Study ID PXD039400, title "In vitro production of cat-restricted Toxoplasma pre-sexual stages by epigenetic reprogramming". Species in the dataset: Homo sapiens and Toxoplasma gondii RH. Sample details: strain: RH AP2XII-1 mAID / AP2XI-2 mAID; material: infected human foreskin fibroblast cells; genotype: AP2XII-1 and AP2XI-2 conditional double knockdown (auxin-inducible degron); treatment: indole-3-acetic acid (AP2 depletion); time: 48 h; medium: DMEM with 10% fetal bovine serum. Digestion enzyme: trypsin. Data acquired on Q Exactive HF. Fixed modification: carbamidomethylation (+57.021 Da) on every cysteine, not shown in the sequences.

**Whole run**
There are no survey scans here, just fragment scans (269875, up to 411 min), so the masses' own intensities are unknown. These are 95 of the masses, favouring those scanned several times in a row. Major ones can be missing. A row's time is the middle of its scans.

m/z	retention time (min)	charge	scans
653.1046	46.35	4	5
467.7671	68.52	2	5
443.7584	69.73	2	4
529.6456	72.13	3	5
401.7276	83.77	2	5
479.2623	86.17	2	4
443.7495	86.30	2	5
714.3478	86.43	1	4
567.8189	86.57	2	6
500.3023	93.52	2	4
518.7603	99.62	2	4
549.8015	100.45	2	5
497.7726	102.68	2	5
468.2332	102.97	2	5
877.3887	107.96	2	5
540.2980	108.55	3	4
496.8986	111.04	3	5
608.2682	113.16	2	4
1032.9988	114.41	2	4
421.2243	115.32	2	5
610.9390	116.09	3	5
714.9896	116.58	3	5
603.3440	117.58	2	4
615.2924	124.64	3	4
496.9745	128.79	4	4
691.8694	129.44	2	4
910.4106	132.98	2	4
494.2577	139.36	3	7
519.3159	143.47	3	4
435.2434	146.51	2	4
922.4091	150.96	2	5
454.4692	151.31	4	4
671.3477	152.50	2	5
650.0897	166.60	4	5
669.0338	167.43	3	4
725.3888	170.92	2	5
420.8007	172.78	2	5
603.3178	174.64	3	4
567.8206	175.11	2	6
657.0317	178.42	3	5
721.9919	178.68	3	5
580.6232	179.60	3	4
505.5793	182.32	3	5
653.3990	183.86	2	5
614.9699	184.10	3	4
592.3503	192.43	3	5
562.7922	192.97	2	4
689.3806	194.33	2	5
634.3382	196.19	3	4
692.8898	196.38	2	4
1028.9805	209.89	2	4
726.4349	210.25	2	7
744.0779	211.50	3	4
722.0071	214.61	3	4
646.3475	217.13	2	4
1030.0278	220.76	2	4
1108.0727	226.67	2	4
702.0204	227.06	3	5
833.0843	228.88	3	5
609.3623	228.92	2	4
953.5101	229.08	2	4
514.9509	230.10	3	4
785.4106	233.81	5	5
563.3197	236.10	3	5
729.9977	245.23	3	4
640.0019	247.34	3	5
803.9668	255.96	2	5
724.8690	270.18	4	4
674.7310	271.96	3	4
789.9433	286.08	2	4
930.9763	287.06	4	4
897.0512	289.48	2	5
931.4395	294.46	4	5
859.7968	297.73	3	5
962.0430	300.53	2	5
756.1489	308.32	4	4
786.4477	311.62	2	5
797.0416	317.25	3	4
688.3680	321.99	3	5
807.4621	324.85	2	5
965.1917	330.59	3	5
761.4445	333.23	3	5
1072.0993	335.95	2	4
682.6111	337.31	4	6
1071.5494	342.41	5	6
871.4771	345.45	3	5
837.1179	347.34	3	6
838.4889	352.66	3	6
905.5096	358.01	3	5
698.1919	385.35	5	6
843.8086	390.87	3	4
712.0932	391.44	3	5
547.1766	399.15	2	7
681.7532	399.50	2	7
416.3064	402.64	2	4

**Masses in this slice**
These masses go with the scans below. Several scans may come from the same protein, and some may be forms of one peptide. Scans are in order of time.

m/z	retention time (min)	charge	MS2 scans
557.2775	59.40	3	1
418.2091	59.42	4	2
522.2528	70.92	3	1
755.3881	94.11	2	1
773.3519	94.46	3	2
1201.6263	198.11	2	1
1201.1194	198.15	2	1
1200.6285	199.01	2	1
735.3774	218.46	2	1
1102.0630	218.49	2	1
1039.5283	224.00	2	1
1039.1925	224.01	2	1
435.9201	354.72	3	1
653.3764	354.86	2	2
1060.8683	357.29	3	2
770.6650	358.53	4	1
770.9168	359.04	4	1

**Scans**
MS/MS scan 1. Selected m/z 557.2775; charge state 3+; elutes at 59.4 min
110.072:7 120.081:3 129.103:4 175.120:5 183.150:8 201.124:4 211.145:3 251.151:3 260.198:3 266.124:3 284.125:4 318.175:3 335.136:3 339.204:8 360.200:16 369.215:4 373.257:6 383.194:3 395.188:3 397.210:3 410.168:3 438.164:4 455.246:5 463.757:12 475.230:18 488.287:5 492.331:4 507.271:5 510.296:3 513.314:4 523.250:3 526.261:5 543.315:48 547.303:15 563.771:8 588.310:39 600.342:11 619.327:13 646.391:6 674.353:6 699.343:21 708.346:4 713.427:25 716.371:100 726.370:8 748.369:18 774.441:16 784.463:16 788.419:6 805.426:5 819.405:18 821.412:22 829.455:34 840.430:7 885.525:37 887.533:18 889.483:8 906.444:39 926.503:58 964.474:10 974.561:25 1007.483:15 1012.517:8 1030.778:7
Candidate peptides:
1. AGHIFHTSAEMDVVR, 99%
Source protein: Actin, putative (BN1205_003160, B9PQT4, Toxoplasma gondii)
Matched peaks: [(110.07, "Imm-H"), (120.08, "Imm-F"), (175.12, "y1"), (266.12, "b3"), (373.26, "y3"), (488.29, "y4"), (526.26, "b10++"), (563.77, "y10-H2O++"), (619.33, "y5"), (748.37, "y6"), (819.41, "y7"), (906.44, "y8"), (1007.48, "y9")]

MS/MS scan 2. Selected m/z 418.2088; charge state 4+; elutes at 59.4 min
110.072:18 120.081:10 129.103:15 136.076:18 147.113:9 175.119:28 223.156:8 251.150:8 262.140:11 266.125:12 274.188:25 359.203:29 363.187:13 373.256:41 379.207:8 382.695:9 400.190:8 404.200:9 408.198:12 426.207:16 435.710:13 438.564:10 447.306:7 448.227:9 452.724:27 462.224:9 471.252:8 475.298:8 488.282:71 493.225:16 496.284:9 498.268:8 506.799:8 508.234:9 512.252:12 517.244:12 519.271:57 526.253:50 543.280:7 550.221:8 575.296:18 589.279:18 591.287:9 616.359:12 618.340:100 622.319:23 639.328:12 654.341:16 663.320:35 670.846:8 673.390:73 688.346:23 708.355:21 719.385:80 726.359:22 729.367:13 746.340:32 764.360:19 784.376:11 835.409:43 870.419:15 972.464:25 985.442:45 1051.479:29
Same neutral mass as scan 1, at another charge and at about the same time. The peaks in common include scan 1's b3, b10++, y1, y3 and y4.
Candidate peptides:
1. AGHIFHTSAEMDVVR, 99%
Source protein: Actin, putative (BN1205_003160, B9PQT4, Toxoplasma gondii)
Matched peaks: [(110.07, "Imm-H"), (120.08, "Imm-F"), (175.12, "y1"), (266.13, "b3"), (274.19, "y2"), (373.26, "y3"), (379.21, "b4"), (382.70, "b7++"), (426.21, "b8++"), (452.72, "b9-H2O++"), (471.25, "y4-NH3"), (488.28, "y4"), (517.24, "b10-H2O++"), (526.25, "b10++"), (835.41, "prec++")]

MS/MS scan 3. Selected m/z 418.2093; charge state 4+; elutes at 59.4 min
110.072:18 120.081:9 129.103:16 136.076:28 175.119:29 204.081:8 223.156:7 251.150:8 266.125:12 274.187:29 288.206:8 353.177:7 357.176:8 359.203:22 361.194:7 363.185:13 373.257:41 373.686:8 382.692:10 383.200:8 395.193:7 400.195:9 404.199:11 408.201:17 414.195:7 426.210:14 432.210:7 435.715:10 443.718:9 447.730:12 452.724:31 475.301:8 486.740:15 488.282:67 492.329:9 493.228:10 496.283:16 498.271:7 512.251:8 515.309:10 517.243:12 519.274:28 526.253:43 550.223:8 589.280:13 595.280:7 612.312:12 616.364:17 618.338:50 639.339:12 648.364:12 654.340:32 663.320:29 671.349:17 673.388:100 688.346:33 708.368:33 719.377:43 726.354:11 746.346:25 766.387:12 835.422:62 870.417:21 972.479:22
Same precursor as scan 2 and at about the same time. Recurring here: scan 2's b3, b7++, b8++, b10++, y1, y2, y3 and y4.
Candidate peptides:
1. AGHIFHTSAEMDVVR, 99%
Source protein: Actin, putative (BN1205_003160, B9PQT4, Toxoplasma gondii)
Matched peaks: [(110.07, "Imm-H"), (120.08, "Imm-F"), (175.12, "y1"), (266.13, "b3"), (274.19, "y2"), (361.19, "b4-H2O"), (373.26, "y3"), (373.69, "b7-H2O++"), (382.69, "b7++"), (426.21, "b8++"), (452.72, "b9-H2O++"), (488.28, "y4"), (517.24, "b10-H2O++"), (526.25, "b10++")]

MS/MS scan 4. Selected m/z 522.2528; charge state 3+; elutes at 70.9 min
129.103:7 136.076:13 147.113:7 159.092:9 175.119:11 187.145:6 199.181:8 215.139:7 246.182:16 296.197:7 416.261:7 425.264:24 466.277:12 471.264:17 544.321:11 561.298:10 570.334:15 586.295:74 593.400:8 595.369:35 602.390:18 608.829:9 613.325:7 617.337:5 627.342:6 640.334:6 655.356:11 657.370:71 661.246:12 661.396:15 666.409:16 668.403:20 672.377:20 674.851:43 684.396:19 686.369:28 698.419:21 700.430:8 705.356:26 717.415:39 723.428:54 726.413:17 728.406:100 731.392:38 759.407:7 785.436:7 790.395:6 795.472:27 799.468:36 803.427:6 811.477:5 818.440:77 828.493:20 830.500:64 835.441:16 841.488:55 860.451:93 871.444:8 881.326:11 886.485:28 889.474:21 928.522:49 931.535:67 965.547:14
Candidate peptides:
1. QEYEEYGAGILHR, 90%
Source protein: Actin, putative (BN1205_003160, B9PQT4, Toxoplasma gondii)
Matched peaks: [(136.08, "Imm-Y"), (175.12, "y1"), (425.26, "y3"), (595.37, "y5"), (661.25, "b5-H2O"), (666.41, "y6"), (723.43, "y7"), (881.33, "b7-H2O"), (886.49, "y8")]
Apparently also in the isolation window: LSLASVQAPR, charge 2, m/z 521.31; its peaks: y5 570.33, y6 657.37, y7 728.41, y8 841.49, y9 928.52

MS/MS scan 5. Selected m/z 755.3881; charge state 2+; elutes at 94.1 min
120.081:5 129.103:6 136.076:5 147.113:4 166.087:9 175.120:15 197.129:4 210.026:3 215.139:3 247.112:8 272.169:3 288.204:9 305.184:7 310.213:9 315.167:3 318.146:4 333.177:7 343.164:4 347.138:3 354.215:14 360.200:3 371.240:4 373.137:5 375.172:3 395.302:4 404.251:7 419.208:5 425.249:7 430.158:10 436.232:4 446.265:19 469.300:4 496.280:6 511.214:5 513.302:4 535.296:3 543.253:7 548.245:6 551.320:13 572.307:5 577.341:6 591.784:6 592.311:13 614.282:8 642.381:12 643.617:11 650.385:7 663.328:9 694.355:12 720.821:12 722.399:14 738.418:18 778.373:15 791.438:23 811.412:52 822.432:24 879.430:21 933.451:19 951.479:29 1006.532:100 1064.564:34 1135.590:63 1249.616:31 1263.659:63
Candidate peptides:
1. VM[+15.9949]AGAIEGDVFVGTK, 99%
Source protein: Actin, putative (BN1205_003160, B9PQT4, Toxoplasma gondii)
Matched peaks: [(120.08, "Imm-F"), (129.10, "y1-H2O"), (147.11, "y1"), (247.11, "b2"), (305.18, "y3"), (318.15, "b3"), (347.14, "int(M[+15.9949]AGA)"), (375.17, "b4"), (404.25, "y4"), (551.32, "y5"), (650.39, "y6"), (822.43, "y8"), (933.45, "y9-H2O"), (951.48, "y9"), (1064.56, "y10"), (1135.59, "y11"), (1263.66, "y13")]

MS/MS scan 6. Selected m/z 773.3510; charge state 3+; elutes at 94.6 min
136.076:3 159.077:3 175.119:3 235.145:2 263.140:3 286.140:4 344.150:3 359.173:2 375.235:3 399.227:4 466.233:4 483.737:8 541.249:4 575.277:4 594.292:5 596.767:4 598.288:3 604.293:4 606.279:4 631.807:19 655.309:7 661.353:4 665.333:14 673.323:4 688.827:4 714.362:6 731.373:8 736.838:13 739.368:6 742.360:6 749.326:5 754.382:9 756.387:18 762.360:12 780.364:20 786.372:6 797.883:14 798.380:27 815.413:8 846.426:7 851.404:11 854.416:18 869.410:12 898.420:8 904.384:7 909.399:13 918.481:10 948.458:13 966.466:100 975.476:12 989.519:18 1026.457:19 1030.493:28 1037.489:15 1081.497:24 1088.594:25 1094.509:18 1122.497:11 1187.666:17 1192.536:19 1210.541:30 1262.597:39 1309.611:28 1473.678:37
Candidate peptides:
1. ESACYIAFNPQKEDAQGFDK, 99%
Source protein: Actin, putative (BN1205_003160, B9PQT4, Toxoplasma gondii)
Matched peaks: [(136.08, "Imm-Y"), (359.17, "int(FNP)"), (466.23, "y4"), (594.29, "y5"), (598.29, "int(PQKED)"), (631.81, "y11++"), (665.33, "y6"), (688.83, "y12++"), (762.36, "y13++"), (780.36, "y7"), (797.88, "y14++"), (798.38, "y14++ M+1"), (854.42, "y15++"), (909.40, "y8"), (1037.49, "y9"), (1262.60, "y11")]

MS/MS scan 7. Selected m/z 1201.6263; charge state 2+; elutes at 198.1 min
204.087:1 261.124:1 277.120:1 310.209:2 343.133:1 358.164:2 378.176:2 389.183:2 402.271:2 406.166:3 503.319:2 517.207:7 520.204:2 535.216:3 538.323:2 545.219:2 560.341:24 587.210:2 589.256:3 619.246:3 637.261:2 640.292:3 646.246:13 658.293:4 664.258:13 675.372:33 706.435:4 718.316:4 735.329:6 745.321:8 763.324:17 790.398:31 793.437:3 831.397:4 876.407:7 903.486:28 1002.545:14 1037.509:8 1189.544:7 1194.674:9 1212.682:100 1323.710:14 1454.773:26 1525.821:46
Candidate peptides:
1. SGGGFEEVIANQPLVIDN[+0.9840]GTGVVK with an M+1 precursor, 90%
Source protein: Actin, putative (BN1205_003160, B9PQT4, Toxoplasma gondii)
Matched peaks: [(277.12, "int(FE)"), (378.18, "a5"), (402.27, "y4"), (406.17, "b5"), (503.32, "y5"), (517.21, "b6-H2O"), (535.22, "b6"), (538.32, "int(PLVID)"), (560.34, "y6"), (646.25, "b7-H2O"), (664.26, "b7"), (675.37, "y7"), (735.33, "a8"), (745.32, "b8-H2O"), (763.32, "b8"), (790.40, "y8"), (876.41, "b9"), (903.49, "y9"), (1002.55, "y10"), (1189.54, "b12"), (1194.67, "y12-H2O"), (1212.68, "y12"), (1323.71, "y13-NH3"), (1454.77, "y14"), (1525.82, "y15")]

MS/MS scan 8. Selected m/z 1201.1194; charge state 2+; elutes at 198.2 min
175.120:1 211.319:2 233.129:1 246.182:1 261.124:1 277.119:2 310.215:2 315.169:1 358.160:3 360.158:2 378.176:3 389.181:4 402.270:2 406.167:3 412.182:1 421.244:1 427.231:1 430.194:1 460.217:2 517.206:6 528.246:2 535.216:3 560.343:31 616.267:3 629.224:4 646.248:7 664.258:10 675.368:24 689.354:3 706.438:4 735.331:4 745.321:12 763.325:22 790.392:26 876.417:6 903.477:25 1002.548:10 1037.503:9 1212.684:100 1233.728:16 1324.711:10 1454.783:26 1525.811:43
Candidate peptides:
1. SGGGFEEVIANQPLVIDN[+0.9840]GTGVVK, 99%
Source protein: Actin, putative (BN1205_003160, B9PQT4, Toxoplasma gondii)
Matched peaks: [(246.18, "y2"), (277.12, "int(FE)"), (310.22, "int(PLV)"), (358.16, "int(EEV)"), (378.18, "a5"), (402.27, "y4"), (406.17, "b5"), (427.23, "int(IANQ)"), (517.21, "b6-H2O"), (535.22, "b6"), (560.34, "y6"), (646.25, "b7-H2O"), (664.26, "b7"), (675.37, "y7"), (735.33, "a8"), (745.32, "b8-H2O"), (763.33, "b8"), (790.39, "y8"), (876.42, "b9"), (903.48, "y9"), (1002.55, "y10"), (1212.68, "y12"), (1454.78, "y14"), (1525.81, "y15")]

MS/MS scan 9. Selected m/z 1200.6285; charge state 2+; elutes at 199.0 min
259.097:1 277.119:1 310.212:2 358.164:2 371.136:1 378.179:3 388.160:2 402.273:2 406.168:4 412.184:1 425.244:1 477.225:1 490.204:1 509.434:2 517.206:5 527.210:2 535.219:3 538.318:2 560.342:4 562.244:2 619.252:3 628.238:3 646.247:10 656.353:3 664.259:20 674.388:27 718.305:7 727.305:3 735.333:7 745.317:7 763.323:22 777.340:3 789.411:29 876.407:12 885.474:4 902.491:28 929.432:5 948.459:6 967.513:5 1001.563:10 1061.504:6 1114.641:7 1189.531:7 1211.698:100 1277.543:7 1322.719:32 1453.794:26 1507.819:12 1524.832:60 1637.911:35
Relative to scan 8, the neutral mass is about 0.98 Da lighter. Shared peaks include that scan's b5, b6, b7, b8, b9, y4 and y6. Moved by the same mass: scan 8's y7 to 674.39, y8 to 789.41, y9 to 902.49, y10 to 1001.56, y12 to 1211.70.
Candidate peptides:
1. SGGGFEEVIANQPLVIDNGTGVVK, 99%
Source protein: Actin, putative (BN1205_003160, B9PQT4, Toxoplasma gondii)
Matched peaks: [(277.12, "int(FE)"), (310.21, "int(PLV)"), (378.18, "a5"), (388.16, "b5-H2O"), (402.27, "y4"), (406.17, "b5"), (517.21, "b6-H2O"), (535.22, "b6"), (560.34, "y6"), (646.25, "b7-H2O"), (664.26, "b7"), (674.39, "y7"), (735.33, "a8"), (745.32, "b8-H2O"), (763.32, "b8"), (789.41, "y8"), (876.41, "b9"), (885.47, "y9-NH3"), (902.49, "y9"), (929.43, "b10-H2O"), (1001.56, "y10"), (1061.50, "b11"), (1114.64, "y11"), (1189.53, "b12"), (1211.70, "y12"), (1322.72, "y13-NH3"), (1453.79, "y14"), (1507.82, "y15-NH3"), (1524.83, "y15"), (1637.91, "y16")]

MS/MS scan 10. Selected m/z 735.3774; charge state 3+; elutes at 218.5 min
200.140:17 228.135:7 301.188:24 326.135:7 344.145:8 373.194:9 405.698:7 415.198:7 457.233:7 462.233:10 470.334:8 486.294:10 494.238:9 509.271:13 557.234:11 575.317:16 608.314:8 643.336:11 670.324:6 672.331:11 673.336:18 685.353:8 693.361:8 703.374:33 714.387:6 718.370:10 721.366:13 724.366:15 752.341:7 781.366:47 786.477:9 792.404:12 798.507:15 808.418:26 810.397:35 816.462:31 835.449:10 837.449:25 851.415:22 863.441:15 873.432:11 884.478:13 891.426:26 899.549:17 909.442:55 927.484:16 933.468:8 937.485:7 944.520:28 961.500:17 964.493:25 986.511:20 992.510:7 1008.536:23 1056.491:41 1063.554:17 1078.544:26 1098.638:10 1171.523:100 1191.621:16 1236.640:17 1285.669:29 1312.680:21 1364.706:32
Candidate peptides:
1. AGGGYPFQLPDGVQIQIASER with an M+1 precursor, 90%
Source protein: Actin, putative (BN1205_003160, B9PQT4, Toxoplasma gondii)
Matched peaks: [(462.23, "y4"), (575.32, "y5"), (608.31, "y11++"), (685.35, "y6-H2O"), (703.37, "y6"), (816.46, "y7"), (863.44, "a9"), (873.43, "b9-H2O"), (891.43, "b9"), (927.48, "y8-NH3"), (944.52, "y8"), (1312.68, "y12")]

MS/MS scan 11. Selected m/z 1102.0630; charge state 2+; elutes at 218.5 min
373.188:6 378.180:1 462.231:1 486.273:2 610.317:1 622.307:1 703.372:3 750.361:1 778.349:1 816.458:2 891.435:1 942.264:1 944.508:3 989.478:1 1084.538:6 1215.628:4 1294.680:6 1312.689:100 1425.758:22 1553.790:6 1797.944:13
Candidate peptides:
1. AGGGYPFQLPDGVQIQIASER, 90%
Source protein: Actin, putative (BN1205_003160, B9PQT4, Toxoplasma gondii)
Matched peaks: [(373.19, "int(PFQ)"), (462.23, "y4"), (486.27, "int(PFQL)"), (610.32, "int(PDGVQI)"), (703.37, "y6"), (778.35, "b8"), (816.46, "y7"), (891.44, "b9"), (944.51, "y8"), (1215.63, "y11"), (1294.68, "y12-H2O"), (1312.69, "y12"), (1425.76, "y13"), (1797.94, "y16")]

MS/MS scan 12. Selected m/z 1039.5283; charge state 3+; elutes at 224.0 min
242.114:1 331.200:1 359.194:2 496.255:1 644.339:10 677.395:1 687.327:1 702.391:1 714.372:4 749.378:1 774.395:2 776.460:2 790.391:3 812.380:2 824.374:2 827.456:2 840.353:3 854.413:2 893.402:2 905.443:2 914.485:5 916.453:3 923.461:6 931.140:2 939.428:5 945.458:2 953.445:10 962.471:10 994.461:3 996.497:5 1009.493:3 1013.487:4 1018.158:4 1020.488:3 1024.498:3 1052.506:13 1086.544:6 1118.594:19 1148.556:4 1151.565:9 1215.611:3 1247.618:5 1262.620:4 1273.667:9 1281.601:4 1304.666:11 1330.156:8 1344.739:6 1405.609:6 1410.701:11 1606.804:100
Candidate peptides:
1. TTGVVLDSGDGVTHAVPVYEGFSLSHAIMR with an M+1 precursor, 90%
Source protein: Actin, putative (BN1205_003160, B9PQT4, Toxoplasma gondii)
Matched peaks: [(242.11, "b3-H2O"), (331.20, "a4"), (359.19, "b4"), (714.37, "y6"), (827.46, "y7"), (914.49, "y8"), (945.46, "b10"), (1118.59, "y10"), (1215.61, "y23++"), (1247.62, "y11"), (1410.70, "b15"), (1606.80, "b17")]

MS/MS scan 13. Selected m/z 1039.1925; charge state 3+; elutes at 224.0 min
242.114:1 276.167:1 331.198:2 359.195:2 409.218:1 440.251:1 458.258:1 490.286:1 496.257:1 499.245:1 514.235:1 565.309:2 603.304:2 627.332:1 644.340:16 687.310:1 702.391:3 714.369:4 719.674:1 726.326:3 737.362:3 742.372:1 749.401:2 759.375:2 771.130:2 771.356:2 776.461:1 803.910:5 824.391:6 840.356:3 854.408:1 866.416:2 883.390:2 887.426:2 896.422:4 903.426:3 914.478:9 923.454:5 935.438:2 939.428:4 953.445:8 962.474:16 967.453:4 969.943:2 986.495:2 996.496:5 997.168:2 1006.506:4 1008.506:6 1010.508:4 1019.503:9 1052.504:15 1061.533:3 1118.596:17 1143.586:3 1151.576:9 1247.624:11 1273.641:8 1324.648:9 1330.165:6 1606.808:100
Candidate peptides:
1. TTGVVLDSGDGVTHAVPVYEGFSLSHAIMR, 90%
Source protein: Actin, putative (BN1205_003160, B9PQT4, Toxoplasma gondii)
Matched peaks: [(242.11, "b3-H2O"), (331.20, "a4"), (359.20, "b4"), (409.22, "int(VTHA)"), (440.25, "b5-H2O"), (458.26, "b5"), (490.29, "y4"), (627.33, "y5"), (714.37, "y6"), (803.91, "b17++"), (914.48, "y8"), (1118.60, "y10"), (1143.59, "y21++"), (1247.62, "y11"), (1606.81, "b17")]

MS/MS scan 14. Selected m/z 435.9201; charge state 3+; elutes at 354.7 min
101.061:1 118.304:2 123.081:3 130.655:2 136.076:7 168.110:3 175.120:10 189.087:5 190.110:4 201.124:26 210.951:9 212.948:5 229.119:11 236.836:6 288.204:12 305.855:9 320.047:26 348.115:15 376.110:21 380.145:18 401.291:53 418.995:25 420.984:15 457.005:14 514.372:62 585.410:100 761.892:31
Candidate peptides:
1. DITDYLALLLR, 99%
Source protein: Actin, putative (BN1205_003160, B9PQT4, Toxoplasma gondii)
Matched peaks: [(136.08, "Imm-Y"), (175.12, "y1"), (201.12, "a2"), (229.12, "b2"), (288.20, "y2"), (380.15, "int(TDY)"), (401.29, "y3"), (514.37, "y4"), (585.41, "y5")]

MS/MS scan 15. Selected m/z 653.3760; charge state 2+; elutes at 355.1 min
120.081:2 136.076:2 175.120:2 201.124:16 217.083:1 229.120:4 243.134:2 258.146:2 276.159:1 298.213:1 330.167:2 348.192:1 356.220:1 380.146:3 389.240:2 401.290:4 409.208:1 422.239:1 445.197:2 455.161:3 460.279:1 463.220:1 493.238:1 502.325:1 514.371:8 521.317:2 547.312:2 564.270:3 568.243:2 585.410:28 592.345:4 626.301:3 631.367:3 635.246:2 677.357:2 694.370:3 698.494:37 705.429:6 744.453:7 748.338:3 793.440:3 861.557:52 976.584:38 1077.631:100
The same neutral mass as scan 14, in a different charge state and at about the same time. The peaks in common include scan 14's b2, y1, y3, y4 and y5.
Candidate peptides:
1. DITDYLALLLR, 99%
Source protein: Actin, putative (BN1205_003160, B9PQT4, Toxoplasma gondii)
Matched peaks: [(136.08, "Imm-Y"), (175.12, "y1"), (201.12, "a2"), (217.08, "int(TD)"), (229.12, "b2"), (298.21, "int(LAL)"), (330.17, "b3"), (348.19, "int(YLA)"), (380.15, "int(TDY)"), (401.29, "y3"), (445.20, "b4"), (463.22, "int(DYLA)"), (514.37, "y4"), (585.41, "y5"), (698.49, "y6"), (861.56, "y7"), (976.58, "y8"), (1077.63, "y9")]

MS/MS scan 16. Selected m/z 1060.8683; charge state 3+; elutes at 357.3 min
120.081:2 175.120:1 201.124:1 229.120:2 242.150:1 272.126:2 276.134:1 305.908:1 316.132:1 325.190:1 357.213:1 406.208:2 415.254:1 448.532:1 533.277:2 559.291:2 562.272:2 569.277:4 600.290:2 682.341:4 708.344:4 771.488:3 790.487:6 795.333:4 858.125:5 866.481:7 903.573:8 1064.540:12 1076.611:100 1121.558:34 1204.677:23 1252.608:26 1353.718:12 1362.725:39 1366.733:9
Candidate peptides:
1. AAEIFFETFNSPAM[+15.9949]FVSAQPILALYSSGR, 90%
Source protein: Actin, putative (BN1205_003160, B9PQT4, Toxoplasma gondii)
Matched peaks: [(120.08, "Imm-F"), (175.12, "y1"), (272.13, "b3"), (276.13, "y5-H2O++"), (316.13, "int(PAM[+15.9949])"), (406.21, "y4"), (562.27, "int(PAM[+15.9949]FV)"), (569.28, "y5"), (866.48, "y8"), (1076.61, "y10"), (1204.68, "y11"), (1362.73, "y13")]

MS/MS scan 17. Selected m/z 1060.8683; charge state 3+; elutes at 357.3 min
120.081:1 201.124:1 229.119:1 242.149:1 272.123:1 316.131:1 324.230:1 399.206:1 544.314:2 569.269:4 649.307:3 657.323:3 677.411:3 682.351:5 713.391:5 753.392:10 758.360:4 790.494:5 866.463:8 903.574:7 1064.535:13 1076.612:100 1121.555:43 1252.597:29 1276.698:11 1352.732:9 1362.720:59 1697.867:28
Same precursor as scan 16 and at about the same time. The peaks in common include that scan's b3, y5, y8, y10 and y13.
Candidate peptides:
1. AAEIFFETFNSPAM[+15.9949]FVSAQPILALYSSGR, 90%
Source protein: Actin, putative (BN1205_003160, B9PQT4, Toxoplasma gondii)
Matched peaks: [(120.08, "Imm-F"), (272.12, "b3"), (316.13, "int(PAM[+15.9949])"), (324.23, "int(PIL)"), (569.27, "y5"), (682.35, "y6"), (753.39, "y7"), (866.46, "y8"), (1076.61, "y10"), (1362.72, "y13")]

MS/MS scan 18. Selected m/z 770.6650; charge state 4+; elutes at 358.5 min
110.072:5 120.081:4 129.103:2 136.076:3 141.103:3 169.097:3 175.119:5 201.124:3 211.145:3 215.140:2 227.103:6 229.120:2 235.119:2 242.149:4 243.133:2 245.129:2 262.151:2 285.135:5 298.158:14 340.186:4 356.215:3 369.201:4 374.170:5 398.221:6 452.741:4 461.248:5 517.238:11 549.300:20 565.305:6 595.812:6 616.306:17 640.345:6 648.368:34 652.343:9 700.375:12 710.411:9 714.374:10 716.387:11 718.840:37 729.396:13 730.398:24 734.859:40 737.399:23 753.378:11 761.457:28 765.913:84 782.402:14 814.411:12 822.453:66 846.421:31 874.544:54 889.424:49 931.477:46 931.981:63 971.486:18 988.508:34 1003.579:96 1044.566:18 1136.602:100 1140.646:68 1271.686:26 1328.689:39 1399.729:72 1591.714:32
Candidate peptides:
1. APEILFHPSLIGLEYAGMHELLVTSVSR, 99%
Source protein: Actin, putative (BN1205_003160, B9PQT4, Toxoplasma gondii)
Matched peaks: [(110.07, "Imm-H"), (120.08, "Imm-F"), (136.08, "Imm-Y"), (141.10, "a2"), (169.10, "b2"), (175.12, "y1"), (201.12, "int(SL)"), (215.14, "int(EI-CO)"), (227.10, "int(PE)"), (235.12, "int(HP)"), (243.13, "int(EI)"), (245.13, "y2-NH3"), (262.15, "y2"), (285.14, "int(FH)"), (340.19, "int(PEI)"), (398.22, "int(LFH)"), (549.30, "y5"), (648.37, "y6"), (700.38, "y13++"), (737.40, "int(PEILFH)"), (761.46, "y7"), (846.42, "y15++"), (874.54, "y8"), (931.48, "y17++"), (931.98, "y17++ M+1"), (1003.58, "y9"), (1044.57, "y19++"), (1136.60, "y21++"), (1140.65, "y10"), (1271.69, "y11"), (1328.69, "y12"), (1399.73, "y13")]

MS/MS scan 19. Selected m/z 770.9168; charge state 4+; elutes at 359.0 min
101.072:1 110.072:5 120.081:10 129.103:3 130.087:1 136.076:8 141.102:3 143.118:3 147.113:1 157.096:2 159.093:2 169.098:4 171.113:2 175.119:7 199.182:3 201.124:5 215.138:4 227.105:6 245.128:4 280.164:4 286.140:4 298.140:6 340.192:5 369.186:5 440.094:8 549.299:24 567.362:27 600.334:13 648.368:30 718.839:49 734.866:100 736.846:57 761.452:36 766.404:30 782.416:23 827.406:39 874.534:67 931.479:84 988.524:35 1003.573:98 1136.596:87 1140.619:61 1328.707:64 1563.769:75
Candidate peptides:
1. APEILFHPSLIGLEYAGMHELLVTSVSR with an M+1 precursor, 90%
Source protein: Actin, putative (BN1205_003160, B9PQT4, Toxoplasma gondii)
Matched peaks: [(110.07, "Imm-H"), (120.08, "Imm-F"), (136.08, "Imm-Y"), (141.10, "a2"), (143.12, "int(IG-CO)"), (169.10, "b2"), (171.11, "int(IG)"), (175.12, "y1"), (201.12, "int(SL)"), (227.11, "int(PE)"), (245.13, "y2-NH3"), (298.14, "b3"), (549.30, "y5"), (648.37, "y6"), (761.45, "y7"), (766.40, "prec-NH3++++"), (874.53, "y8"), (931.48, "y17++"), (1003.57, "y9"), (1136.60, "y21++"), (1328.71, "y12")]

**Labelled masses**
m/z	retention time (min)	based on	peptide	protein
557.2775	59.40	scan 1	AGHIFHTSAEMDVVR	Actin, putative (B9PQT4)
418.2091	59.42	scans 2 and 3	AGHIFHTSAEMDVVR	Actin, putative (B9PQT4)
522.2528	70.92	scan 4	QEYEEYGAGILHR	Actin, putative (B9PQT4)
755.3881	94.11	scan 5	VM[+15.9949]AGAIEGDVFVGTK	Actin, putative (B9PQT4)
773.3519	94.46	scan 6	ESACYIAFNPQKEDAQGFDK	Actin, putative (B9PQT4)
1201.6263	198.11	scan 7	SGGGFEEVIANQPLVIDN[+0.9840]GTGVVK with an M+1 precursor	Actin, putative (B9PQT4)
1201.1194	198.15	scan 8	SGGGFEEVIANQPLVIDN[+0.9840]GTGVVK	Actin, putative (B9PQT4)
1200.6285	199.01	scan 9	SGGGFEEVIANQPLVIDNGTGVVK	Actin, putative (B9PQT4)
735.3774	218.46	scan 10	AGGGYPFQLPDGVQIQIASER with an M+1 precursor	Actin, putative (B9PQT4)
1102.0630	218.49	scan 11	AGGGYPFQLPDGVQIQIASER	Actin, putative (B9PQT4)
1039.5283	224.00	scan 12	TTGVVLDSGDGVTHAVPVYEGFSLSHAIMR with an M+1 precursor	Actin, putative (B9PQT4)
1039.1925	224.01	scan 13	TTGVVLDSGDGVTHAVPVYEGFSLSHAIMR	Actin, putative (B9PQT4)
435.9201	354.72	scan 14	DITDYLALLLR	Actin, putative (B9PQT4)
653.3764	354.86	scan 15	DITDYLALLLR	Actin, putative (B9PQT4)
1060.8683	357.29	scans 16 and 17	AAEIFFETFNSPAM[+15.9949]FVSAQPILALYSSGR	Actin, putative (B9PQT4)
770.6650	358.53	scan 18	APEILFHPSLIGLEYAGMHELLVTSVSR	Actin, putative (B9PQT4)
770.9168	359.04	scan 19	APEILFHPSLIGLEYAGMHELLVTSVSR with an M+1 precursor	Actin, putative (B9PQT4)

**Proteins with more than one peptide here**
- Scans 1, 2, 3, 4, 5, 6, 7, 8, 9, 10, 11, 12, 13, 14, 15, 16, 17, 18 and 19: 10 peptides of Actin, putative (BN1205_003160, B9PQT4, Toxoplasma gondii). These scans cover residues 4-27, 52-66, 127-185, 192-202, 204-218, 222-262, 265-292 and 368-380 of its 383 residues.